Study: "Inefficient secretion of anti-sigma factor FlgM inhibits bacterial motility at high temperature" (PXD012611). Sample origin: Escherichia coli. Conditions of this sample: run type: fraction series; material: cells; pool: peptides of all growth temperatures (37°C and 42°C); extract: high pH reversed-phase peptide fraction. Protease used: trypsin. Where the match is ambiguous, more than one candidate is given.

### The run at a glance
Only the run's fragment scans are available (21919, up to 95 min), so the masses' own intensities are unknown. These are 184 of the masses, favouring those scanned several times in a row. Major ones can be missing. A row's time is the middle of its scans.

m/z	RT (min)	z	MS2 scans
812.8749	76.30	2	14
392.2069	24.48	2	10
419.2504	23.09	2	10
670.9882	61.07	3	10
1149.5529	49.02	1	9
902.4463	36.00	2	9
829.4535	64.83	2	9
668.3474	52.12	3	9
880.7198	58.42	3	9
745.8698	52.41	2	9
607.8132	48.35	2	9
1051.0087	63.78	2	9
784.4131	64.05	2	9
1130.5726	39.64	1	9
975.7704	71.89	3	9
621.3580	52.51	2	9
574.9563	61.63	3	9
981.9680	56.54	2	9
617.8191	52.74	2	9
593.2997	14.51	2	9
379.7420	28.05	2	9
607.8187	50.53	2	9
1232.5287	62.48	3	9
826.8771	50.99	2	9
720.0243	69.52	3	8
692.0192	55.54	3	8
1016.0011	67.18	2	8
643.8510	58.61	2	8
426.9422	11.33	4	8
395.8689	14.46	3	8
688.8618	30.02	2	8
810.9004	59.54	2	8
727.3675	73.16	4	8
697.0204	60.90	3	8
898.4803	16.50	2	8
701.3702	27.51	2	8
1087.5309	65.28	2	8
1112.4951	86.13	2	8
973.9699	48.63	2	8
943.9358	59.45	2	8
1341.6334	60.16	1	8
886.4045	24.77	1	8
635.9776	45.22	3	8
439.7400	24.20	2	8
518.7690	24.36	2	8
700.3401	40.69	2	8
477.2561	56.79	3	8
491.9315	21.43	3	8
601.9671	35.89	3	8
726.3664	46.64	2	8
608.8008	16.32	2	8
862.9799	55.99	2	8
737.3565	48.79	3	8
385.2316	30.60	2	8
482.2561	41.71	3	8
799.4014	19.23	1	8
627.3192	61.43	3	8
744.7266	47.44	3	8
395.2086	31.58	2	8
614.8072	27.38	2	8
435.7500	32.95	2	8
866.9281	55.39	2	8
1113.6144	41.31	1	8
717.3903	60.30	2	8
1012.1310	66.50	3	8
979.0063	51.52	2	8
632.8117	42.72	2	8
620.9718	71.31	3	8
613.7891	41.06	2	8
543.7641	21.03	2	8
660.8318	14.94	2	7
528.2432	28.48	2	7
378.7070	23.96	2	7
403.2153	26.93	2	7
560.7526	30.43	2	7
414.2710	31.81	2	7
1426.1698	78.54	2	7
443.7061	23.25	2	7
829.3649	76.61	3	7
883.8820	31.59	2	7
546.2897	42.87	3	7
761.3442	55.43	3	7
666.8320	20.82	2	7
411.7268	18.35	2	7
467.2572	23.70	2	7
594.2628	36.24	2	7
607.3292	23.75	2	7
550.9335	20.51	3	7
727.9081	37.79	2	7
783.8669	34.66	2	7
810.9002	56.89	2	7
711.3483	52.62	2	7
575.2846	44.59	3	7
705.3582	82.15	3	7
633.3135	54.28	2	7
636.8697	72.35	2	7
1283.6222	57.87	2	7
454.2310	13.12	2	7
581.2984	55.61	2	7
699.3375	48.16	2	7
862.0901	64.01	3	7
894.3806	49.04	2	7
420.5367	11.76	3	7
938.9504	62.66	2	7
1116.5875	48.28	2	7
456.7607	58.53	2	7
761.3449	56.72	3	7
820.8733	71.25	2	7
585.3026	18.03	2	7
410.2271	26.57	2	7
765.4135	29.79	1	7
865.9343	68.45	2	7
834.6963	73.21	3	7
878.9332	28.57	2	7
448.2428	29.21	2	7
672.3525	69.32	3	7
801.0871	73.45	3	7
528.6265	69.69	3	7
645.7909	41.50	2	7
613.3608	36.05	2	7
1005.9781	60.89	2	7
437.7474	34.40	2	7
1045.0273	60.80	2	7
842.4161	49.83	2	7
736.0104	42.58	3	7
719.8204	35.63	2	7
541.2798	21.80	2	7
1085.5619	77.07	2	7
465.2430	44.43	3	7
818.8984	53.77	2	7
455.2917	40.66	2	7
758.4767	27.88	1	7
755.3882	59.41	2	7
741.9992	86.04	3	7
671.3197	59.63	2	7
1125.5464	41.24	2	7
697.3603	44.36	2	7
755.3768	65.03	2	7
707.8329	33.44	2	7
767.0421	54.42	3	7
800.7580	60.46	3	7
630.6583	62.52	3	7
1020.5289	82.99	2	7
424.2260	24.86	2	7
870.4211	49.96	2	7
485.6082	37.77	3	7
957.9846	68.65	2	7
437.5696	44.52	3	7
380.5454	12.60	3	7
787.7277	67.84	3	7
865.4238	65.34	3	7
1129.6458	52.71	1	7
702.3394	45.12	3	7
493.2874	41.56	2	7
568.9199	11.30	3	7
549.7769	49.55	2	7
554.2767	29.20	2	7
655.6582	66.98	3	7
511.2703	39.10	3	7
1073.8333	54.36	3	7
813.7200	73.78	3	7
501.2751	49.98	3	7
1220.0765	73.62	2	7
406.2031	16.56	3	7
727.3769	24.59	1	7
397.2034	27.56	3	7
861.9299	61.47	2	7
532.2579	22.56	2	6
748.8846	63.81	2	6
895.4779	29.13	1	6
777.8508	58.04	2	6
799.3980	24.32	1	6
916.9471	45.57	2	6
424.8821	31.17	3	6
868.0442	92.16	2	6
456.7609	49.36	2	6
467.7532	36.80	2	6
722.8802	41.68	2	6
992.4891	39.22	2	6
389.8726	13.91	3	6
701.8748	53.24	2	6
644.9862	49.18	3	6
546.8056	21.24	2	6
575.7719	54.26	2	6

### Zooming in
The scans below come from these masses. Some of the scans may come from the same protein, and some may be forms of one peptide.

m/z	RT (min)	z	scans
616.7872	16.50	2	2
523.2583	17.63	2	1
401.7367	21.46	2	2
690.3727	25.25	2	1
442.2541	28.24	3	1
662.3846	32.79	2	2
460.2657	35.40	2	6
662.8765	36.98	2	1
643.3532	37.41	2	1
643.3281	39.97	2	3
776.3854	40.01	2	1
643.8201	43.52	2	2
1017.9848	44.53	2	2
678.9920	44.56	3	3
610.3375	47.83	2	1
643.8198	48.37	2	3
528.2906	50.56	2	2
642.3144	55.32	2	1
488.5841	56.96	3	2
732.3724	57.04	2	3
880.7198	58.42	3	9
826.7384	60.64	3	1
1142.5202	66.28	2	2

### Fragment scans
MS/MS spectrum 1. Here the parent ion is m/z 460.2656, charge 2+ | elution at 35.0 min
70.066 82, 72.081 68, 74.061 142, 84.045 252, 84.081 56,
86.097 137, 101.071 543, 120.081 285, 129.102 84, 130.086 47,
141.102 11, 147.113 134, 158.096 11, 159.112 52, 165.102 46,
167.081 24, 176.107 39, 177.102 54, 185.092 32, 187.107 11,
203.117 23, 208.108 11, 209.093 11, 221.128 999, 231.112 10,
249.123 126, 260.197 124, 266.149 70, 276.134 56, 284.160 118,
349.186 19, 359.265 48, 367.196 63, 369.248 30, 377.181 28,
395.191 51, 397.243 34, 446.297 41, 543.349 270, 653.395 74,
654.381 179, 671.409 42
Fragment ions: 147.113 -> y1, 260.197 -> y2, 359.265 -> y3, 446.297 -> y4, 543.349 -> y5, 671.409 -> y6, 249.123 -> b2, 377.181 -> b3, 129.102 -> y1-H2O, 130.086 -> y1-NH3, 653.395 -> y6-H2O, 654.381 -> y6-NH3, 231.112 -> b2-H2O, 74.061 -> a1, 221.128 -> a2, 349.186 -> a3, 159.112 -> internal SV-CO, 167.081 -> internal PS-H2O, 185.092 -> internal PS, 187.107 -> internal SV, 266.149 -> internal PSV-H2O, 276.134 -> internal FQ, 284.160 -> internal PSV, 397.243 -> internal PSVL, 70.066 -> Imm-P, 72.081 -> Imm-V, 84.045 -> Imm-Q-NH3, 84.081 -> Imm-K-NH3, 86.097 -> Imm-L/I, 101.071 -> Imm-Q, 120.081 -> Imm-F
Top candidate: TFQPSVLK - secure
Source protein: Large ribosomal subunit protein bL34 (rpmH, P0A7P7)

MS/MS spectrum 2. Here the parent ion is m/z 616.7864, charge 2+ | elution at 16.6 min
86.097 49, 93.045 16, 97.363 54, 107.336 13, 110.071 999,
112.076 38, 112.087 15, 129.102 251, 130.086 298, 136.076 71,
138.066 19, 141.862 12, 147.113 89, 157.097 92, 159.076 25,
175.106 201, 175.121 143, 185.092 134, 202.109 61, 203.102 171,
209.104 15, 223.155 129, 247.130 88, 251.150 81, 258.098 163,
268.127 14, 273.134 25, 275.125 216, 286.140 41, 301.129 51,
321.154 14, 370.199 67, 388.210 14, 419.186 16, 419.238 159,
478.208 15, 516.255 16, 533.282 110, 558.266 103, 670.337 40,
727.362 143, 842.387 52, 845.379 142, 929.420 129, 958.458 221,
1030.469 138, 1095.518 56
Fragment ions: 175.121 -> y1, 419.238 -> y3, 533.282 -> y4, 670.337 -> y5, 727.362 -> y6, 842.387 -> y7, 929.420 -> y8, 1030.469 -> y9, 203.102 -> b2, 516.255 -> y4-NH3, 185.092 -> b2-H2O, 286.140 -> b3-H2O, 175.106 -> a2, 110.071 -> Imm-H, 112.087 -> Imm-R-NH3
Top candidate: TTTSN(+0.98)GHNPFR - secure
Source protein: Outer membrane protein TolC (tolC, P02930)

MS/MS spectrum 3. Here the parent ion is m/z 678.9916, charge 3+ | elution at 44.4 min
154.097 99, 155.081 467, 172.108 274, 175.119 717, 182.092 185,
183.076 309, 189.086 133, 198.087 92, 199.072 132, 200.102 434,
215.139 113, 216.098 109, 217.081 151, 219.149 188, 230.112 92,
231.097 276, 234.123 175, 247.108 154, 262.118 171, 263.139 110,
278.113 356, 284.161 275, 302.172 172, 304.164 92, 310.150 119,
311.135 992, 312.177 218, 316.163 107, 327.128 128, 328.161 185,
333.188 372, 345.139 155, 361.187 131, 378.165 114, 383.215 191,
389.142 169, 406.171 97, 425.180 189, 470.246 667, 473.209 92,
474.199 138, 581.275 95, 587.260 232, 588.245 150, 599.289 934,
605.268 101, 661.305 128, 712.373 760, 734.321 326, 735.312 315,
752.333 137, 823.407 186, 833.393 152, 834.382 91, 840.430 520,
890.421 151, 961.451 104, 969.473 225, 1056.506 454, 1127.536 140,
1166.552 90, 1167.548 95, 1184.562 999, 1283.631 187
Fragment ions: 175.119 -> y1, 312.177 -> y2, 383.215 -> y3, 470.246 -> y4, 599.289 -> y5, 712.373 -> y6, 840.430 -> y7, 969.473 -> y8, 1056.506 -> y9, 1127.536 -> y10, 1184.562 -> y11, 1283.631 -> y12, 200.102 -> b2, 328.161 -> b3, 605.268 -> b5, 752.333 -> b6, 581.275 -> y5-H2O, 823.407 -> y7-NH3, 1166.552 -> y11-H2O, 182.092 -> b2-H2O, 183.076 -> b2-NH3, 310.150 -> b3-H2O, 311.135 -> b3-NH3, 473.209 -> b4-H2O, 474.199 -> b4-NH3, 587.260 -> b5-H2O, 588.245 -> b5-NH3, 734.321 -> b6-H2O, 735.312 -> b6-NH3, 833.393 -> b7-H2O, 834.382 -> b7-NH3, 890.421 -> b8-H2O, 961.451 -> b9-H2O, 172.108 -> a2, 189.086 -> internal SE-CO, 198.087 -> internal GAS-H2O, 199.072 -> internal SE-H2O, 216.098 -> internal GAS, 217.081 -> internal SE, 234.123 -> internal NF-CO, 262.118 -> internal NF, 278.113 -> internal YN, 304.164 -> internal FVG, 327.128 -> internal SEQ-H2O, 345.139 -> internal SEQ, 361.187 -> internal NFV, 406.171 -> internal QYN, 425.180 -> internal YNF, 1167.548 -> y11-H2O iso1
Top candidate: QAQYNFVGASEQLESAHR - secure
Source protein: Outer membrane protein TolC (tolC, P02930)

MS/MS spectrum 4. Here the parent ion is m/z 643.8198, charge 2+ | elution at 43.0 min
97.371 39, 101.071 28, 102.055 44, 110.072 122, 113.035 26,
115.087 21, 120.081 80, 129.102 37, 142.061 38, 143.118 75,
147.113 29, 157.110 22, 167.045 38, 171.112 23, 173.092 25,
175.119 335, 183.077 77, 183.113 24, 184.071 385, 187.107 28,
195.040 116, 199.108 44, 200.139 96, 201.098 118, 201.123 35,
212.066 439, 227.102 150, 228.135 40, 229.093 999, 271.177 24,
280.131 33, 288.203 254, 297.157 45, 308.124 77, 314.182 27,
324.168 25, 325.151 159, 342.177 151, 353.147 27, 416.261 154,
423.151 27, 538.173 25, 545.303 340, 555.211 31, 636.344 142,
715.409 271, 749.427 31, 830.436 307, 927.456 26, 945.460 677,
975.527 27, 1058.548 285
Fragment ions: 175.119 -> y1, 288.203 -> y2, 416.261 -> y3, 545.303 -> y4, 715.409 -> y6, 830.436 -> y7, 945.460 -> y8, 1058.548 -> y9, 229.093 -> b2, 342.177 -> b3, 157.110 -> y1-H2O, 271.177 -> y2-NH3, 927.456 -> y8-H2O, 212.066 -> b2-NH3, 324.168 -> b3-H2O, 325.151 -> b3-NH3, 201.098 -> a2, 314.182 -> a3, 143.118 -> internal AV-CO, 171.112 -> internal AV, 200.139 -> internal NL-CO, 228.135 -> internal NL, 101.071 -> Imm-Q, 102.055 -> Imm-E
Top candidate: NNLDN(+0.98)AVEQLR - secure
Source protein: Outer membrane protein TolC (tolC, P02930)

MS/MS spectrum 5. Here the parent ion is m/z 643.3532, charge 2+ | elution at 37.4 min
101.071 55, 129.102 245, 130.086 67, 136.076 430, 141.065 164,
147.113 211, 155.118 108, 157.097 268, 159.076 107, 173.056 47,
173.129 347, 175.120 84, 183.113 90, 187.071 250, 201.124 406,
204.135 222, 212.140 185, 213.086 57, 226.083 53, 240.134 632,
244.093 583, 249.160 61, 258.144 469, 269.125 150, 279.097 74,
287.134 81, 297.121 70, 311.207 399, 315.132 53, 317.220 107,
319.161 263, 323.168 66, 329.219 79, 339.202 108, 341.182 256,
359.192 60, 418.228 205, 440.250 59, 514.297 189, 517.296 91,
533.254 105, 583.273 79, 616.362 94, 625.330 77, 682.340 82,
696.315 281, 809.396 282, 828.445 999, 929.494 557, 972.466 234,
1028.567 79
Fragment ions: nothing assigned
Top candidate: none found
Part of the spectrum fits: ADGAYLYDVDGK (2+, m/z 643.80): 147.113 -> y1, 187.071 -> b2, 204.135 -> y2, 244.093 -> b3, 315.132 -> b4, 319.161 -> y3, 418.228 -> y4, 533.254 -> y5, 696.315 -> y6, 972.466 -> y8

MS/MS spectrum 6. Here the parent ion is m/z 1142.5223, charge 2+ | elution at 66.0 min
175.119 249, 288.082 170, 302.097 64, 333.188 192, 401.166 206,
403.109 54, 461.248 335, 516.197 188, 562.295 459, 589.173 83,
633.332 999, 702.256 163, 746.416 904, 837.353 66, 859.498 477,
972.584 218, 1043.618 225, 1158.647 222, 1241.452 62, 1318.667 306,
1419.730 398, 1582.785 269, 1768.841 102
Fragment ions: 175.119 -> y1, 333.188 -> y3, 461.248 -> y5, 562.295 -> y6, 633.332 -> y7, 746.416 -> y8, 859.498 -> y9, 972.584 -> y10, 1043.618 -> y11, 1158.647 -> y12, 1318.667 -> y13, 1419.730 -> y14, 1582.785 -> y15, 1768.841 -> y17, 401.166 -> b4, 516.197 -> b5, 702.256 -> b7, 288.082 -> internal N(+0.98)GD, 302.097 -> internal N(+0.98)GE, 403.109 -> internal N(+0.98)GDN(+0.98)
Top candidate: LN(+0.98)GDN(+0.98)GEYTC(+57.02)DALIIATGASAR - probable
Source protein: Thioredoxin reductase (trxB, P0A9P5)

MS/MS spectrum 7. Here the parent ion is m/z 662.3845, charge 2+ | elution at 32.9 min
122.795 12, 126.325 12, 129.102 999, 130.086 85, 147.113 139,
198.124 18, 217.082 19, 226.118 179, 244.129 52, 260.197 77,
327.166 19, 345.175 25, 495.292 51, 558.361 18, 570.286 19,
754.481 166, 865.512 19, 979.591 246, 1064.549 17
Fragment ions: 147.113 -> y1, 260.197 -> y2, 558.361 -> y5, 754.481 -> y7, 979.591 -> y9, 217.082 -> b2, 345.175 -> b3, 570.286 -> b5, 129.102 -> y1-H2O, 130.086 -> y1-NH3, 865.512 -> y8-NH3, 327.166 -> b3-H2O, 495.292 -> internal PVNAL
Top candidate: TDKPQPVNALLK - secure
Source protein: Outer membrane protein TolC (tolC, P02930)

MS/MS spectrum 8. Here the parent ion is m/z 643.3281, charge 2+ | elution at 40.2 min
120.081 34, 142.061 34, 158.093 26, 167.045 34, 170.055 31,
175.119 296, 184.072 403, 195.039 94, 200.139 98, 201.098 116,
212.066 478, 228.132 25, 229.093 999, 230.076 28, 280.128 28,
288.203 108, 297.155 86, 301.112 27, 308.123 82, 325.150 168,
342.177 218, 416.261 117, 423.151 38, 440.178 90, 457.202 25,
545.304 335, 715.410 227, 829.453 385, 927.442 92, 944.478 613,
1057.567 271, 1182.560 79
Relative to scan 4, the neutral mass is about 0.98 Da lighter. Recurring here: scan 4's b2, b3, y1, y2, y3, y4 and y6. Shifted by that mass: that scan's y7 to 829.453, y8 to 944.478, y9 to 1057.567.
Fragment ions: 175.119 -> y1, 288.203 -> y2, 416.261 -> y3, 545.304 -> y4, 715.410 -> y6, 829.453 -> y7, 944.478 -> y8, 1057.567 -> y9, 229.093 -> b2, 342.177 -> b3, 457.202 -> b4, 158.093 -> y1-NH3, 212.066 -> b2-NH3, 325.150 -> b3-NH3, 440.178 -> b4-NH3, 201.098 -> a2, 200.139 -> internal NL-CO, 228.132 -> internal NL, 230.076 -> internal DN, 301.112 -> internal DNA
Top candidate: NNLDNAVEQLR - secure
Source protein: Outer membrane protein TolC (tolC, P02930)

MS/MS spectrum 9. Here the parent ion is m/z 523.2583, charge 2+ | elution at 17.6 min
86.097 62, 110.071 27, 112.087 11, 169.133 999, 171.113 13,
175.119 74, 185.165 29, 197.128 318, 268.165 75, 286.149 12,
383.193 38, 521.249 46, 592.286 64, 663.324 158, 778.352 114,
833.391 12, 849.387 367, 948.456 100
Fragment ions: nothing assigned
Top candidate: no confident match

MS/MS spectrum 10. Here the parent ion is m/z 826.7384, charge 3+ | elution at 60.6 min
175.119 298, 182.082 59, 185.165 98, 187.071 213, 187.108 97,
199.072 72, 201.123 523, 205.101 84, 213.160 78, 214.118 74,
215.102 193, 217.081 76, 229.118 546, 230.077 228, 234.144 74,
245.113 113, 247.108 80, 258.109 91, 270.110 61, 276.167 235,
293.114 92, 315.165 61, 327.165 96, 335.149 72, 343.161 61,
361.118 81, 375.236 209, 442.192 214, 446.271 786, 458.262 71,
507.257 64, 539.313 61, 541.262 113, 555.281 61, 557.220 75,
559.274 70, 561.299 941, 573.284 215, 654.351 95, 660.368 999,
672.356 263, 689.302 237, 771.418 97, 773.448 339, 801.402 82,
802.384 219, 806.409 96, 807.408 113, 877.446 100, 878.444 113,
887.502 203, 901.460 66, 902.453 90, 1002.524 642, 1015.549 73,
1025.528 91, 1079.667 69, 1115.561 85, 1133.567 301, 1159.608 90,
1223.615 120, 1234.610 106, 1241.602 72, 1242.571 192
Fragment ions: nothing assigned
Top candidate: unknown

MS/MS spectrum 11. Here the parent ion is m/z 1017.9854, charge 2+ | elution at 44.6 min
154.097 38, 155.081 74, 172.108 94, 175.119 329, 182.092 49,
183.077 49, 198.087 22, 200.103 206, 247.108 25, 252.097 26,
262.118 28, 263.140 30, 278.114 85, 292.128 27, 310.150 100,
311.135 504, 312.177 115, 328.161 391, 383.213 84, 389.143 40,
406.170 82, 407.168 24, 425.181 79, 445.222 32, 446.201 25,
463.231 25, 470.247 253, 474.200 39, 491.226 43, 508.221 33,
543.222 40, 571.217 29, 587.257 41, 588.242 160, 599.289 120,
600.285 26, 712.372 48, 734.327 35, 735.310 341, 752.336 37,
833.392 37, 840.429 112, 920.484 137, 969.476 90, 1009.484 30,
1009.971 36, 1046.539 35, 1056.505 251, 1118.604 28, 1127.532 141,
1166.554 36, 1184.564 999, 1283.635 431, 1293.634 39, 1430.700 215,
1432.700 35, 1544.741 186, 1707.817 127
Same neutral mass as scan 3, at another charge and at about the same time. The peaks in common include scan 3's y5, y6, y7, y8, y9, y10, y11 and y12.
Fragment ions: 175.119 -> y1, 312.177 -> y2, 383.213 -> y3, 470.247 -> y4, 599.289 -> y5, 712.372 -> y6, 840.429 -> y7, 969.476 -> y8, 1056.505 -> y9, 1127.532 -> y10, 1184.564 -> y11, 1283.635 -> y12, 1430.700 -> y13, 1544.741 -> y14, 1707.817 -> y15, 200.103 -> b2, 328.161 -> b3, 491.226 -> b4, 752.336 -> b6, 1166.554 -> y11-H2O, 182.092 -> b2-H2O, 183.077 -> b2-NH3, 310.150 -> b3-H2O, 311.135 -> b3-NH3, 474.200 -> b4-NH3, 587.257 -> b5-H2O, 588.242 -> b5-NH3, 734.327 -> b6-H2O, 735.310 -> b6-NH3, 833.392 -> b7-H2O, 172.108 -> a2, 463.231 -> a4, 262.118 -> internal NF, 278.114 -> internal YN, 292.128 -> internal QY, 406.170 -> internal QYN, 425.181 -> internal YNF
Top candidate: QAQYNFVGASEQLESAHR - secure
Source protein: Outer membrane protein TolC (tolC, P02930)

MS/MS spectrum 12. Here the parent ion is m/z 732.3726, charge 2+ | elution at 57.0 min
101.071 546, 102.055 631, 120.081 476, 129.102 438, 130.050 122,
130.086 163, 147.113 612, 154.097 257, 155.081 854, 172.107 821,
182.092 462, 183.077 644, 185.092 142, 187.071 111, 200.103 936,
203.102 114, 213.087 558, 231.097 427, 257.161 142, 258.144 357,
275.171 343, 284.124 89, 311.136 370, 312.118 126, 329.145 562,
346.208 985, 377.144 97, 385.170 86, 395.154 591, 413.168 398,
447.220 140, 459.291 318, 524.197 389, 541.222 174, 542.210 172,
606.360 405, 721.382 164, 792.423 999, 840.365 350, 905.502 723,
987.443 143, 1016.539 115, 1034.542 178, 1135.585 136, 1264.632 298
Fragment ions: 147.113 -> y1, 275.171 -> y2, 346.208 -> y3, 459.291 -> y4, 606.360 -> y5, 721.382 -> y6, 792.423 -> y7, 905.502 -> y8, 1034.542 -> y9, 1135.585 -> y10, 1264.632 -> y11, 200.103 -> b2, 329.145 -> b3, 129.102 -> y1-H2O, 130.086 -> y1-NH3, 257.161 -> y2-H2O, 258.144 -> y2-NH3, 1016.539 -> y9-H2O, 182.092 -> b2-H2O, 183.077 -> b2-NH3, 311.136 -> b3-H2O, 312.118 -> b3-NH3, 413.168 -> b4-NH3, 541.222 -> b5-H2O, 542.210 -> b5-NH3, 840.365 -> b8-H2O, 987.443 -> b9-H2O, 101.071 -> a1, 172.107 -> a2, 187.071 -> internal AD, 203.102 -> internal ET-CO, 213.087 -> internal ET-H2O, 231.097 -> internal ET, 447.220 -> internal IADF, 102.055 -> Imm-E, 120.081 -> Imm-F
Top candidate: QAETEIADFIAQK - secure
Source protein: Protein GnsA (gnsA, P0AC92)

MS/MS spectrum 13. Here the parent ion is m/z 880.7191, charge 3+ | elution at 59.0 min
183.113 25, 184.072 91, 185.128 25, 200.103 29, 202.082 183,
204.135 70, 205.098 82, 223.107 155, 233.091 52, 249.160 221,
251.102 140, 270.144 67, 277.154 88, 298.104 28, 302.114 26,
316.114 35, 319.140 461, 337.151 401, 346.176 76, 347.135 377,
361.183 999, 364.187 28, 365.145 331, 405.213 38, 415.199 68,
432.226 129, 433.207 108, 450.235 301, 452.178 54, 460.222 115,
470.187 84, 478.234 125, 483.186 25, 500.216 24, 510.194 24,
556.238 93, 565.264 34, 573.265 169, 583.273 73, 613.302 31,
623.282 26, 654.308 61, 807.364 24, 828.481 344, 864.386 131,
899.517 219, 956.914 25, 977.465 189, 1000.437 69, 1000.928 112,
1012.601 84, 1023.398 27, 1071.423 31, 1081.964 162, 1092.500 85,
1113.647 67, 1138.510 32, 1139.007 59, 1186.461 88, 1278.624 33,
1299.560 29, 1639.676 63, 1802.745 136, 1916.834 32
Fragment ions: nothing assigned
Top candidate: not identified

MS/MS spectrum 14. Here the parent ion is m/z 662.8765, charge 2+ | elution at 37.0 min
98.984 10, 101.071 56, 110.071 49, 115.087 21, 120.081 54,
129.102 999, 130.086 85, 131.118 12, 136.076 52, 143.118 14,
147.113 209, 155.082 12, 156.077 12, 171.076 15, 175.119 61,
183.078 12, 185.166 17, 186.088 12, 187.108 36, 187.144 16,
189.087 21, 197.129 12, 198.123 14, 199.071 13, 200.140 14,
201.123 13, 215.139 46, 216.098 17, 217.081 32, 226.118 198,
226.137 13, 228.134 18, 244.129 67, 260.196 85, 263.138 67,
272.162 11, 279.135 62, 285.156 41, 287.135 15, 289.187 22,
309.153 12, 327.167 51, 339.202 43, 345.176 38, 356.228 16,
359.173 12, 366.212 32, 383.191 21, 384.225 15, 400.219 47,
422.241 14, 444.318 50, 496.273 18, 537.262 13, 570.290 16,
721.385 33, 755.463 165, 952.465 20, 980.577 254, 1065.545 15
Relative to scan 7, the neutral mass is about 0.98 Da heavier. Recurring here: that scan's b2, b3, b5, y1 and y2. Shifted by that mass: that scan's y7 to 755.463, y9 to 980.577.
Fragment ions: 147.113 -> y1, 260.196 -> y2, 444.318 -> y4, 755.463 -> y7, 980.577 -> y9, 217.081 -> b2, 345.176 -> b3, 570.290 -> b5, 952.465 -> b9, 1065.545 -> b10, 129.102 -> y1-H2O, 130.086 -> y1-NH3, 199.071 -> b2-H2O, 327.167 -> b3-H2O, 189.087 -> a2, 383.191 -> internal PVN(+0.98)A, 422.241 -> internal PQPV, 496.273 -> internal PVN(+0.98)AL, 537.262 -> internal PQPVN(+0.98), 101.071 -> Imm-Q
Top candidate: TDKPQPVN(+0.98)ALLK - probable
Source protein: Outer membrane protein TolC (tolC, P02930)

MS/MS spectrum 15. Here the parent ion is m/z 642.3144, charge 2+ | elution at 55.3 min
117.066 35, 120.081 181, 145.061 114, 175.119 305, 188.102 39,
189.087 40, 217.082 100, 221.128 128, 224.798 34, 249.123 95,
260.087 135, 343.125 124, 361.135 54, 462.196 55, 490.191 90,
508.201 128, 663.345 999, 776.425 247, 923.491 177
Fragment ions: 175.119 -> y1, 663.345 -> y5, 776.425 -> y6, 923.491 -> y7, 145.061 -> b2, 260.087 -> b3, 361.135 -> b4, 508.201 -> b5, 343.125 -> b4-H2O, 490.191 -> b5-H2O, 117.066 -> a2, 189.087 -> internal DT-CO, 217.082 -> internal DT, 221.128 -> internal TF-CO, 249.123 -> internal TF, 120.081 -> Imm-F
Top candidate: SGDTFIPLYDR - secure
Source protein: N-acetylmuramoyl-L-alanine amidase AmiA (amiA, P36548)

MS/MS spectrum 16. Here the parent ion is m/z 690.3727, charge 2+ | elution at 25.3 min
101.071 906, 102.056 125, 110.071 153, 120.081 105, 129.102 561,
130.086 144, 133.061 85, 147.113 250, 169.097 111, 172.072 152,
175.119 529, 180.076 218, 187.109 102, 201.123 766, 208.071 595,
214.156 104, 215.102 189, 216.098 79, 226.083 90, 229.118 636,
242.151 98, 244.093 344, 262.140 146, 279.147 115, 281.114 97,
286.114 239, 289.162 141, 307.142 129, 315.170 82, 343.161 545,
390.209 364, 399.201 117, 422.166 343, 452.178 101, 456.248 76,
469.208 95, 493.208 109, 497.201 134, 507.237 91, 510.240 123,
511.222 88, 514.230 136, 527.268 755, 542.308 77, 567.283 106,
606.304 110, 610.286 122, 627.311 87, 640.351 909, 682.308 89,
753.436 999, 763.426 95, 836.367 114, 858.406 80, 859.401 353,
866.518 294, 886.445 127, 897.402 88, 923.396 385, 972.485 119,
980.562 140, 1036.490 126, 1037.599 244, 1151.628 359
Fragment ions: 175.119 -> y1, 289.162 -> y2, 390.209 -> y3, 527.268 -> y4, 640.351 -> y5, 753.436 -> y6, 866.518 -> y7, 980.562 -> y8, 1151.628 -> y10, 229.118 -> b2, 343.161 -> b3, 514.230 -> b5, 627.311 -> b6, 510.240 -> y4-NH3, 497.201 -> b5-NH3, 610.286 -> b6-NH3, 201.123 -> a2, 315.170 -> a3, 172.072 -> internal NG, 216.098 -> internal TN, 226.083 -> internal EN-H2O, 244.093 -> internal EN, 286.114 -> internal NGN, 399.201 -> internal NGNI, 102.056 -> Imm-E, 110.071 -> Imm-H
Top candidate: VENGNIILHTNR - secure
Source protein: Thioredoxin reductase (trxB, P0A9P5)

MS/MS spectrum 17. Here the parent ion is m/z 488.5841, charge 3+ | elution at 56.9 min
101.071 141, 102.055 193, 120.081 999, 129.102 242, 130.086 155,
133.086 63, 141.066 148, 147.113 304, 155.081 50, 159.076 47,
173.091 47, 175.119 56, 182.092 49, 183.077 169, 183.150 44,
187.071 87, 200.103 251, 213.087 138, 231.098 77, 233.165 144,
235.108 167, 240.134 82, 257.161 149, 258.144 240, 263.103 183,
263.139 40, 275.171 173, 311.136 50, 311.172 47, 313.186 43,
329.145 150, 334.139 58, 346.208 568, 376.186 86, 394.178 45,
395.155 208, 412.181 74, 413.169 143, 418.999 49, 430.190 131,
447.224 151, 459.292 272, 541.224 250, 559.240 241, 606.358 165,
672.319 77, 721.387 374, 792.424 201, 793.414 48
Same neutral mass as scan 12, at another charge and at about the same time. Shared peaks include scan 12's b3, y1, y2, y3, y4, y5, y6 and y7.
Fragment ions: 147.113 -> y1, 275.171 -> y2, 346.208 -> y3, 459.292 -> y4, 606.358 -> y5, 721.387 -> y6, 792.424 -> y7, 200.103 -> b2, 329.145 -> b3, 430.190 -> b4, 559.240 -> b5, 672.319 -> b6, 129.102 -> y1-H2O, 130.086 -> y1-NH3, 257.161 -> y2-H2O, 258.144 -> y2-NH3, 182.092 -> b2-H2O, 183.077 -> b2-NH3, 311.136 -> b3-H2O, 412.181 -> b4-H2O, 413.169 -> b4-NH3, 541.224 -> b5-H2O, 101.071 -> a1, 159.076 -> internal AD-CO, 187.071 -> internal AD, 213.087 -> internal ET-H2O, 231.098 -> internal ET, 235.108 -> internal DF-CO, 263.103 -> internal DF, 313.186 -> internal IAQ, 334.139 -> internal ADF, 376.186 -> internal DFI, 447.224 -> internal IADF, 102.055 -> Imm-E, 120.081 -> Imm-F
Top candidate: QAETEIADFIAQK - secure
Source protein: Protein GnsA (gnsA, P0AC92)

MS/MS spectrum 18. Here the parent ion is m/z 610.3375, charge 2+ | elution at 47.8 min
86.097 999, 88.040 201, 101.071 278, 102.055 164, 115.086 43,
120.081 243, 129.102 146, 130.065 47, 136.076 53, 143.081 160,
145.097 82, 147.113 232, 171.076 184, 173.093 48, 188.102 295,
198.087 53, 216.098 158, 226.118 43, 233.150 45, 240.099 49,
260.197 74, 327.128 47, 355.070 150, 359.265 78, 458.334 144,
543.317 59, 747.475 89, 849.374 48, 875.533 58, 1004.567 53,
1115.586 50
Fragment ions: 147.113 -> y1, 260.197 -> y2, 359.265 -> y3, 458.334 -> y4, 747.475 -> y7, 875.533 -> y8, 1004.567 -> y9, 216.098 -> b2, 129.102 -> y1-H2O, 198.087 -> b2-H2O, 327.128 -> b3-H2O, 188.102 -> a2, 115.086 -> internal AA-CO, 143.081 -> internal AA, 86.097 -> Imm-L/I, 101.071 -> Imm-Q, 102.055 -> Imm-E, 120.081 -> Imm-F
Top candidate: NTEQAAFVVLK - secure
Source protein: N-acetylmuramoyl-L-alanine amidase AmiA (amiA, P36548)

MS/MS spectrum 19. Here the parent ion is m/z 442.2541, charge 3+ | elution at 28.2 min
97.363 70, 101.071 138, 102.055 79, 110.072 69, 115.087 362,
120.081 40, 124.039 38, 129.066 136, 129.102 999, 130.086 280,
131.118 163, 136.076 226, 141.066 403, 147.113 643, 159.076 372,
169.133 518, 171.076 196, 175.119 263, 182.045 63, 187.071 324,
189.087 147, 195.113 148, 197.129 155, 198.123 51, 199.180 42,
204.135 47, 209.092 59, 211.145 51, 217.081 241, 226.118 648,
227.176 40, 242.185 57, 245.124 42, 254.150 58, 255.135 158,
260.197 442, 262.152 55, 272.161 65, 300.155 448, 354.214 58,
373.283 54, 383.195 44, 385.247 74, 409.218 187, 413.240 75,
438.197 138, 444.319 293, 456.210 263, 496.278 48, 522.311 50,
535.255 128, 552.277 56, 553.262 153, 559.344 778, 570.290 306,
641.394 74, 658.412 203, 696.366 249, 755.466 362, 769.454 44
Same neutral mass as scan 14, in a different charge state, but 9 min earlier. Shared peaks include scan 14's b2, b5, y1, y2, y4 and y7.
Fragment ions: 147.113 -> y1, 260.197 -> y2, 373.283 -> y3, 444.319 -> y4, 559.344 -> y5, 658.412 -> y6, 755.466 -> y7, 217.081 -> b2, 570.290 -> b5, 129.102 -> y1-H2O, 130.086 -> y1-NH3, 242.185 -> y2-H2O, 552.277 -> b5-H2O, 553.262 -> b5-NH3, 189.087 -> a2, 300.155 -> internal N(+0.98)AL, 354.214 -> internal KPQ, 383.195 -> internal PVN(+0.98)A, 413.240 -> internal N(+0.98)ALL, 496.278 -> internal PVN(+0.98)AL, 101.071 -> Imm-Q
Top candidate: TDKPQPVN(+0.98)ALLK - secure
Source protein: Outer membrane protein TolC (tolC, P02930)

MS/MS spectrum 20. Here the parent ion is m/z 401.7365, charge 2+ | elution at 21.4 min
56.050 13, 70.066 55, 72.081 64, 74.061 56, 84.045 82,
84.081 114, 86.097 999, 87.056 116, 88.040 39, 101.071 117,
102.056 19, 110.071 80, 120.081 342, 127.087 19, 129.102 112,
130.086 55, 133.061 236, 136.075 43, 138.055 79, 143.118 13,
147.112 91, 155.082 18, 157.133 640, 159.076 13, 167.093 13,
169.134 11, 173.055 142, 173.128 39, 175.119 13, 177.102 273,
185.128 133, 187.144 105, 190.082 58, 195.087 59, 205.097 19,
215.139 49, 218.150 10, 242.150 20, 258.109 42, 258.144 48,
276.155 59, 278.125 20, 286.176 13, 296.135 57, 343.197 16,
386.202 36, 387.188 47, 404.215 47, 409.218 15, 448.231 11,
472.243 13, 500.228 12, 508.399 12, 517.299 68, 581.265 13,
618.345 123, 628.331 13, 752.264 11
Fragment ions: 147.112 -> y1, 276.155 -> y2, 404.215 -> y3, 517.299 -> y4, 618.345 -> y5, 185.128 -> b2, 286.176 -> b3, 129.102 -> y1-H2O, 130.086 -> y1-NH3, 258.144 -> y2-H2O, 386.202 -> y3-H2O, 387.188 -> y3-NH3, 157.133 -> a2, 187.144 -> internal LT-CO, 215.139 -> internal LT, 242.150 -> internal LQ, 258.109 -> internal QE, 343.197 -> internal TLQ, 472.243 -> internal TLQE, 74.061 -> Imm-T, 84.045 -> Imm-E-H2O, 84.081 -> Imm-K-NH3, 86.097 -> Imm-L/I, 101.071 -> Imm-Q, 102.056 -> Imm-E
Top candidate: ALTLQEK - secure
Source protein: Outer membrane protein TolC (tolC, P02930)

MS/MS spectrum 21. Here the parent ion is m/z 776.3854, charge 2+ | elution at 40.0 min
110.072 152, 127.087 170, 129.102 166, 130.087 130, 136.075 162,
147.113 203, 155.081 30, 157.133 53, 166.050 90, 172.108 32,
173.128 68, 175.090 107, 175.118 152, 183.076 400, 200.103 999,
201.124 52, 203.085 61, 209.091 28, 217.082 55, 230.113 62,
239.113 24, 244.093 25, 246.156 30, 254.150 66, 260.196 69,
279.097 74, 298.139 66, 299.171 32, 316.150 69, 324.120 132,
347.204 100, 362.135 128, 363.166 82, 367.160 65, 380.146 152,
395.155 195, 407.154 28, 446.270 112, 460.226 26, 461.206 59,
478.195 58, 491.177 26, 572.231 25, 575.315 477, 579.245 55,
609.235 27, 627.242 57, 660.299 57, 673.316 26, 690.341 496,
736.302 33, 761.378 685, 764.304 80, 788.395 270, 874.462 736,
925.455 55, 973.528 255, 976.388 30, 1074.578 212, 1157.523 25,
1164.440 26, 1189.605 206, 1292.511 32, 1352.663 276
Fragment ions: 175.118 -> y1, 246.156 -> y2, 347.204 -> y3, 446.270 -> y4, 575.315 -> y5, 690.341 -> y6, 761.378 -> y7, 874.462 -> y8, 973.528 -> y9, 1074.578 -> y10, 1189.605 -> y11, 1352.663 -> y12, 200.103 -> b2, 363.166 -> b3, 478.195 -> b4, 579.245 -> b5, 673.316 -> y6-NH3, 183.076 -> b2-NH3, 660.299 -> b6-H2O, 172.108 -> a2, 173.128 -> internal TV-CO, 201.124 -> internal TV, 217.082 -> internal DT, 279.097 -> internal YD, 298.139 -> internal DTV-H2O, 316.150 -> internal DTV, 362.135 -> internal YDT-H2O, 380.146 -> internal YDT, 407.154 -> internal QYD, 136.075 -> Imm-Y
Top candidate: AQYDTVLAN(+0.98)EVTAR - secure
Source protein: Outer membrane protein TolC (tolC, P02930)

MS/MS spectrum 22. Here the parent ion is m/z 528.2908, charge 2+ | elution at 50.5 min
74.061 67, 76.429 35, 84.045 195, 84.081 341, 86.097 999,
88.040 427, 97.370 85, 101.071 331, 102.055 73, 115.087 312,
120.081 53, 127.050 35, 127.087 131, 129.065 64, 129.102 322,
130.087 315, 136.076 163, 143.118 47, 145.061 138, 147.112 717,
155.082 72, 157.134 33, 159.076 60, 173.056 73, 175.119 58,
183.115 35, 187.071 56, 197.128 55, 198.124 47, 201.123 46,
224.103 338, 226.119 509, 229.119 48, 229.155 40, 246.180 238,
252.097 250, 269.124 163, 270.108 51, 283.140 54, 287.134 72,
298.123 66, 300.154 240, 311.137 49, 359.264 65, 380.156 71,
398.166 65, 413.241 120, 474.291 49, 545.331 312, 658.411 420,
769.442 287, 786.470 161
Fragment ions: nothing assigned
Top candidate: unknown

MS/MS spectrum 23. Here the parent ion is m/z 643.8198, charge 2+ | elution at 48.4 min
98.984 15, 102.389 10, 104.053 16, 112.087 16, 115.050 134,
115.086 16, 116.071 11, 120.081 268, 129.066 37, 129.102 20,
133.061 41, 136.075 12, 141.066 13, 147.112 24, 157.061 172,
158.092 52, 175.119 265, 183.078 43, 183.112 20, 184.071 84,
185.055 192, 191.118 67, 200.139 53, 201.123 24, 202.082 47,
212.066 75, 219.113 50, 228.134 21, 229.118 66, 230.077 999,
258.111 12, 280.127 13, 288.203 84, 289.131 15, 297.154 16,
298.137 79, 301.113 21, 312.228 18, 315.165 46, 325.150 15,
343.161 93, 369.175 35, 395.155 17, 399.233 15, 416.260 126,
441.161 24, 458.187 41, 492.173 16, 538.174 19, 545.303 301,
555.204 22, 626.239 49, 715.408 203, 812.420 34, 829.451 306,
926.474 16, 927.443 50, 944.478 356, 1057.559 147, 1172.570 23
Same precursor as scan 4, but 5 min later. A modification may sit on another residue here, which would move the fragments between the two sites. The peaks in common include scan 4's y1, y2, y3, y4 and y6.
Fragment ions: 175.119 -> y1, 288.203 -> y2, 416.260 -> y3, 545.303 -> y4, 715.408 -> y6, 829.451 -> y7, 944.478 -> y8, 1057.559 -> y9, 230.077 -> b2, 343.161 -> b3, 458.187 -> b4, 158.092 -> y1-NH3, 399.233 -> y3-NH3, 812.420 -> y7-NH3, 926.474 -> y8-H2O, 927.443 -> y8-NH3, 212.066 -> b2-H2O, 325.150 -> b3-H2O, 441.161 -> b4-NH3, 555.204 -> b5-NH3, 626.239 -> b6-NH3, 202.082 -> a2, 315.165 -> a3, 201.123 -> internal N(+0.98)L-CO, 229.118 -> internal N(+0.98)L, 301.113 -> internal DNA, 112.087 -> Imm-R-NH3
Top candidate: NN(+0.98)LDNAVEQLR - probable; N(+0.98)NLDNAVEQLR - outside chance
Same sequence; the site is what is uncertain.
Source protein: Outer membrane protein TolC (tolC, P02930)

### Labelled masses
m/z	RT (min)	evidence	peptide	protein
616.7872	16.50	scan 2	TTTSN(+0.98)GHNPFR	tolC
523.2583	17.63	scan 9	unknown	-
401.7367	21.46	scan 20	ALTLQEK	tolC
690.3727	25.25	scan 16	VENGNIILHTNR	trxB
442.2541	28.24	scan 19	TDKPQPVN(+0.98)ALLK	tolC
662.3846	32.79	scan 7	TDKPQPVNALLK	tolC
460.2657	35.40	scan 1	TFQPSVLK	rpmH
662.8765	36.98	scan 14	TDKPQPVN(+0.98)ALLK	tolC
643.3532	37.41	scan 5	unknown	-
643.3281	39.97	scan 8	NNLDNAVEQLR	tolC
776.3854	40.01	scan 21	AQYDTVLAN(+0.98)EVTAR	tolC
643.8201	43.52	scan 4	NNLDN(+0.98)AVEQLR	tolC
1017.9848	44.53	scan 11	QAQYNFVGASEQLESAHR	tolC
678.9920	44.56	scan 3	QAQYNFVGASEQLESAHR	tolC
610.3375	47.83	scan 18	NTEQAAFVVLK	amiA
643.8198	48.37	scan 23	NN(+0.98)LDNAVEQLR (site uncertain)	tolC
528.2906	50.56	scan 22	unknown	-
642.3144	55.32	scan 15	SGDTFIPLYDR	amiA
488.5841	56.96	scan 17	QAETEIADFIAQK	gnsA
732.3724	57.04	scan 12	QAETEIADFIAQK	gnsA
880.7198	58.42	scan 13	unknown	-
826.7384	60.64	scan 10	unknown	-
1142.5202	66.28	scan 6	LN(+0.98)GDN(+0.98)GEYTC(+57.02)DALIIATGASAR	trxB

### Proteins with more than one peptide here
- Scans 2, 3, 4, 7, 8, 11, 14, 19, 20, 21 and 23: 6 peptides of Outer membrane protein TolC (tolC, P02930). These scans cover residues 105-111, 181-205, 225-236, 326-343 and 482-492 of its 493 residues.
- Scans 6 and 16: 2 peptides of Thioredoxin reductase (trxB, P0A9P5). These scans cover residues 97-118 and 195-206 of its 321 residues.
- Scans 15 and 18: 2 peptides of N-acetylmuramoyl-L-alanine amidase AmiA (amiA, P36548). These scans cover residues 107-117 and 222-232 of its 289 residues.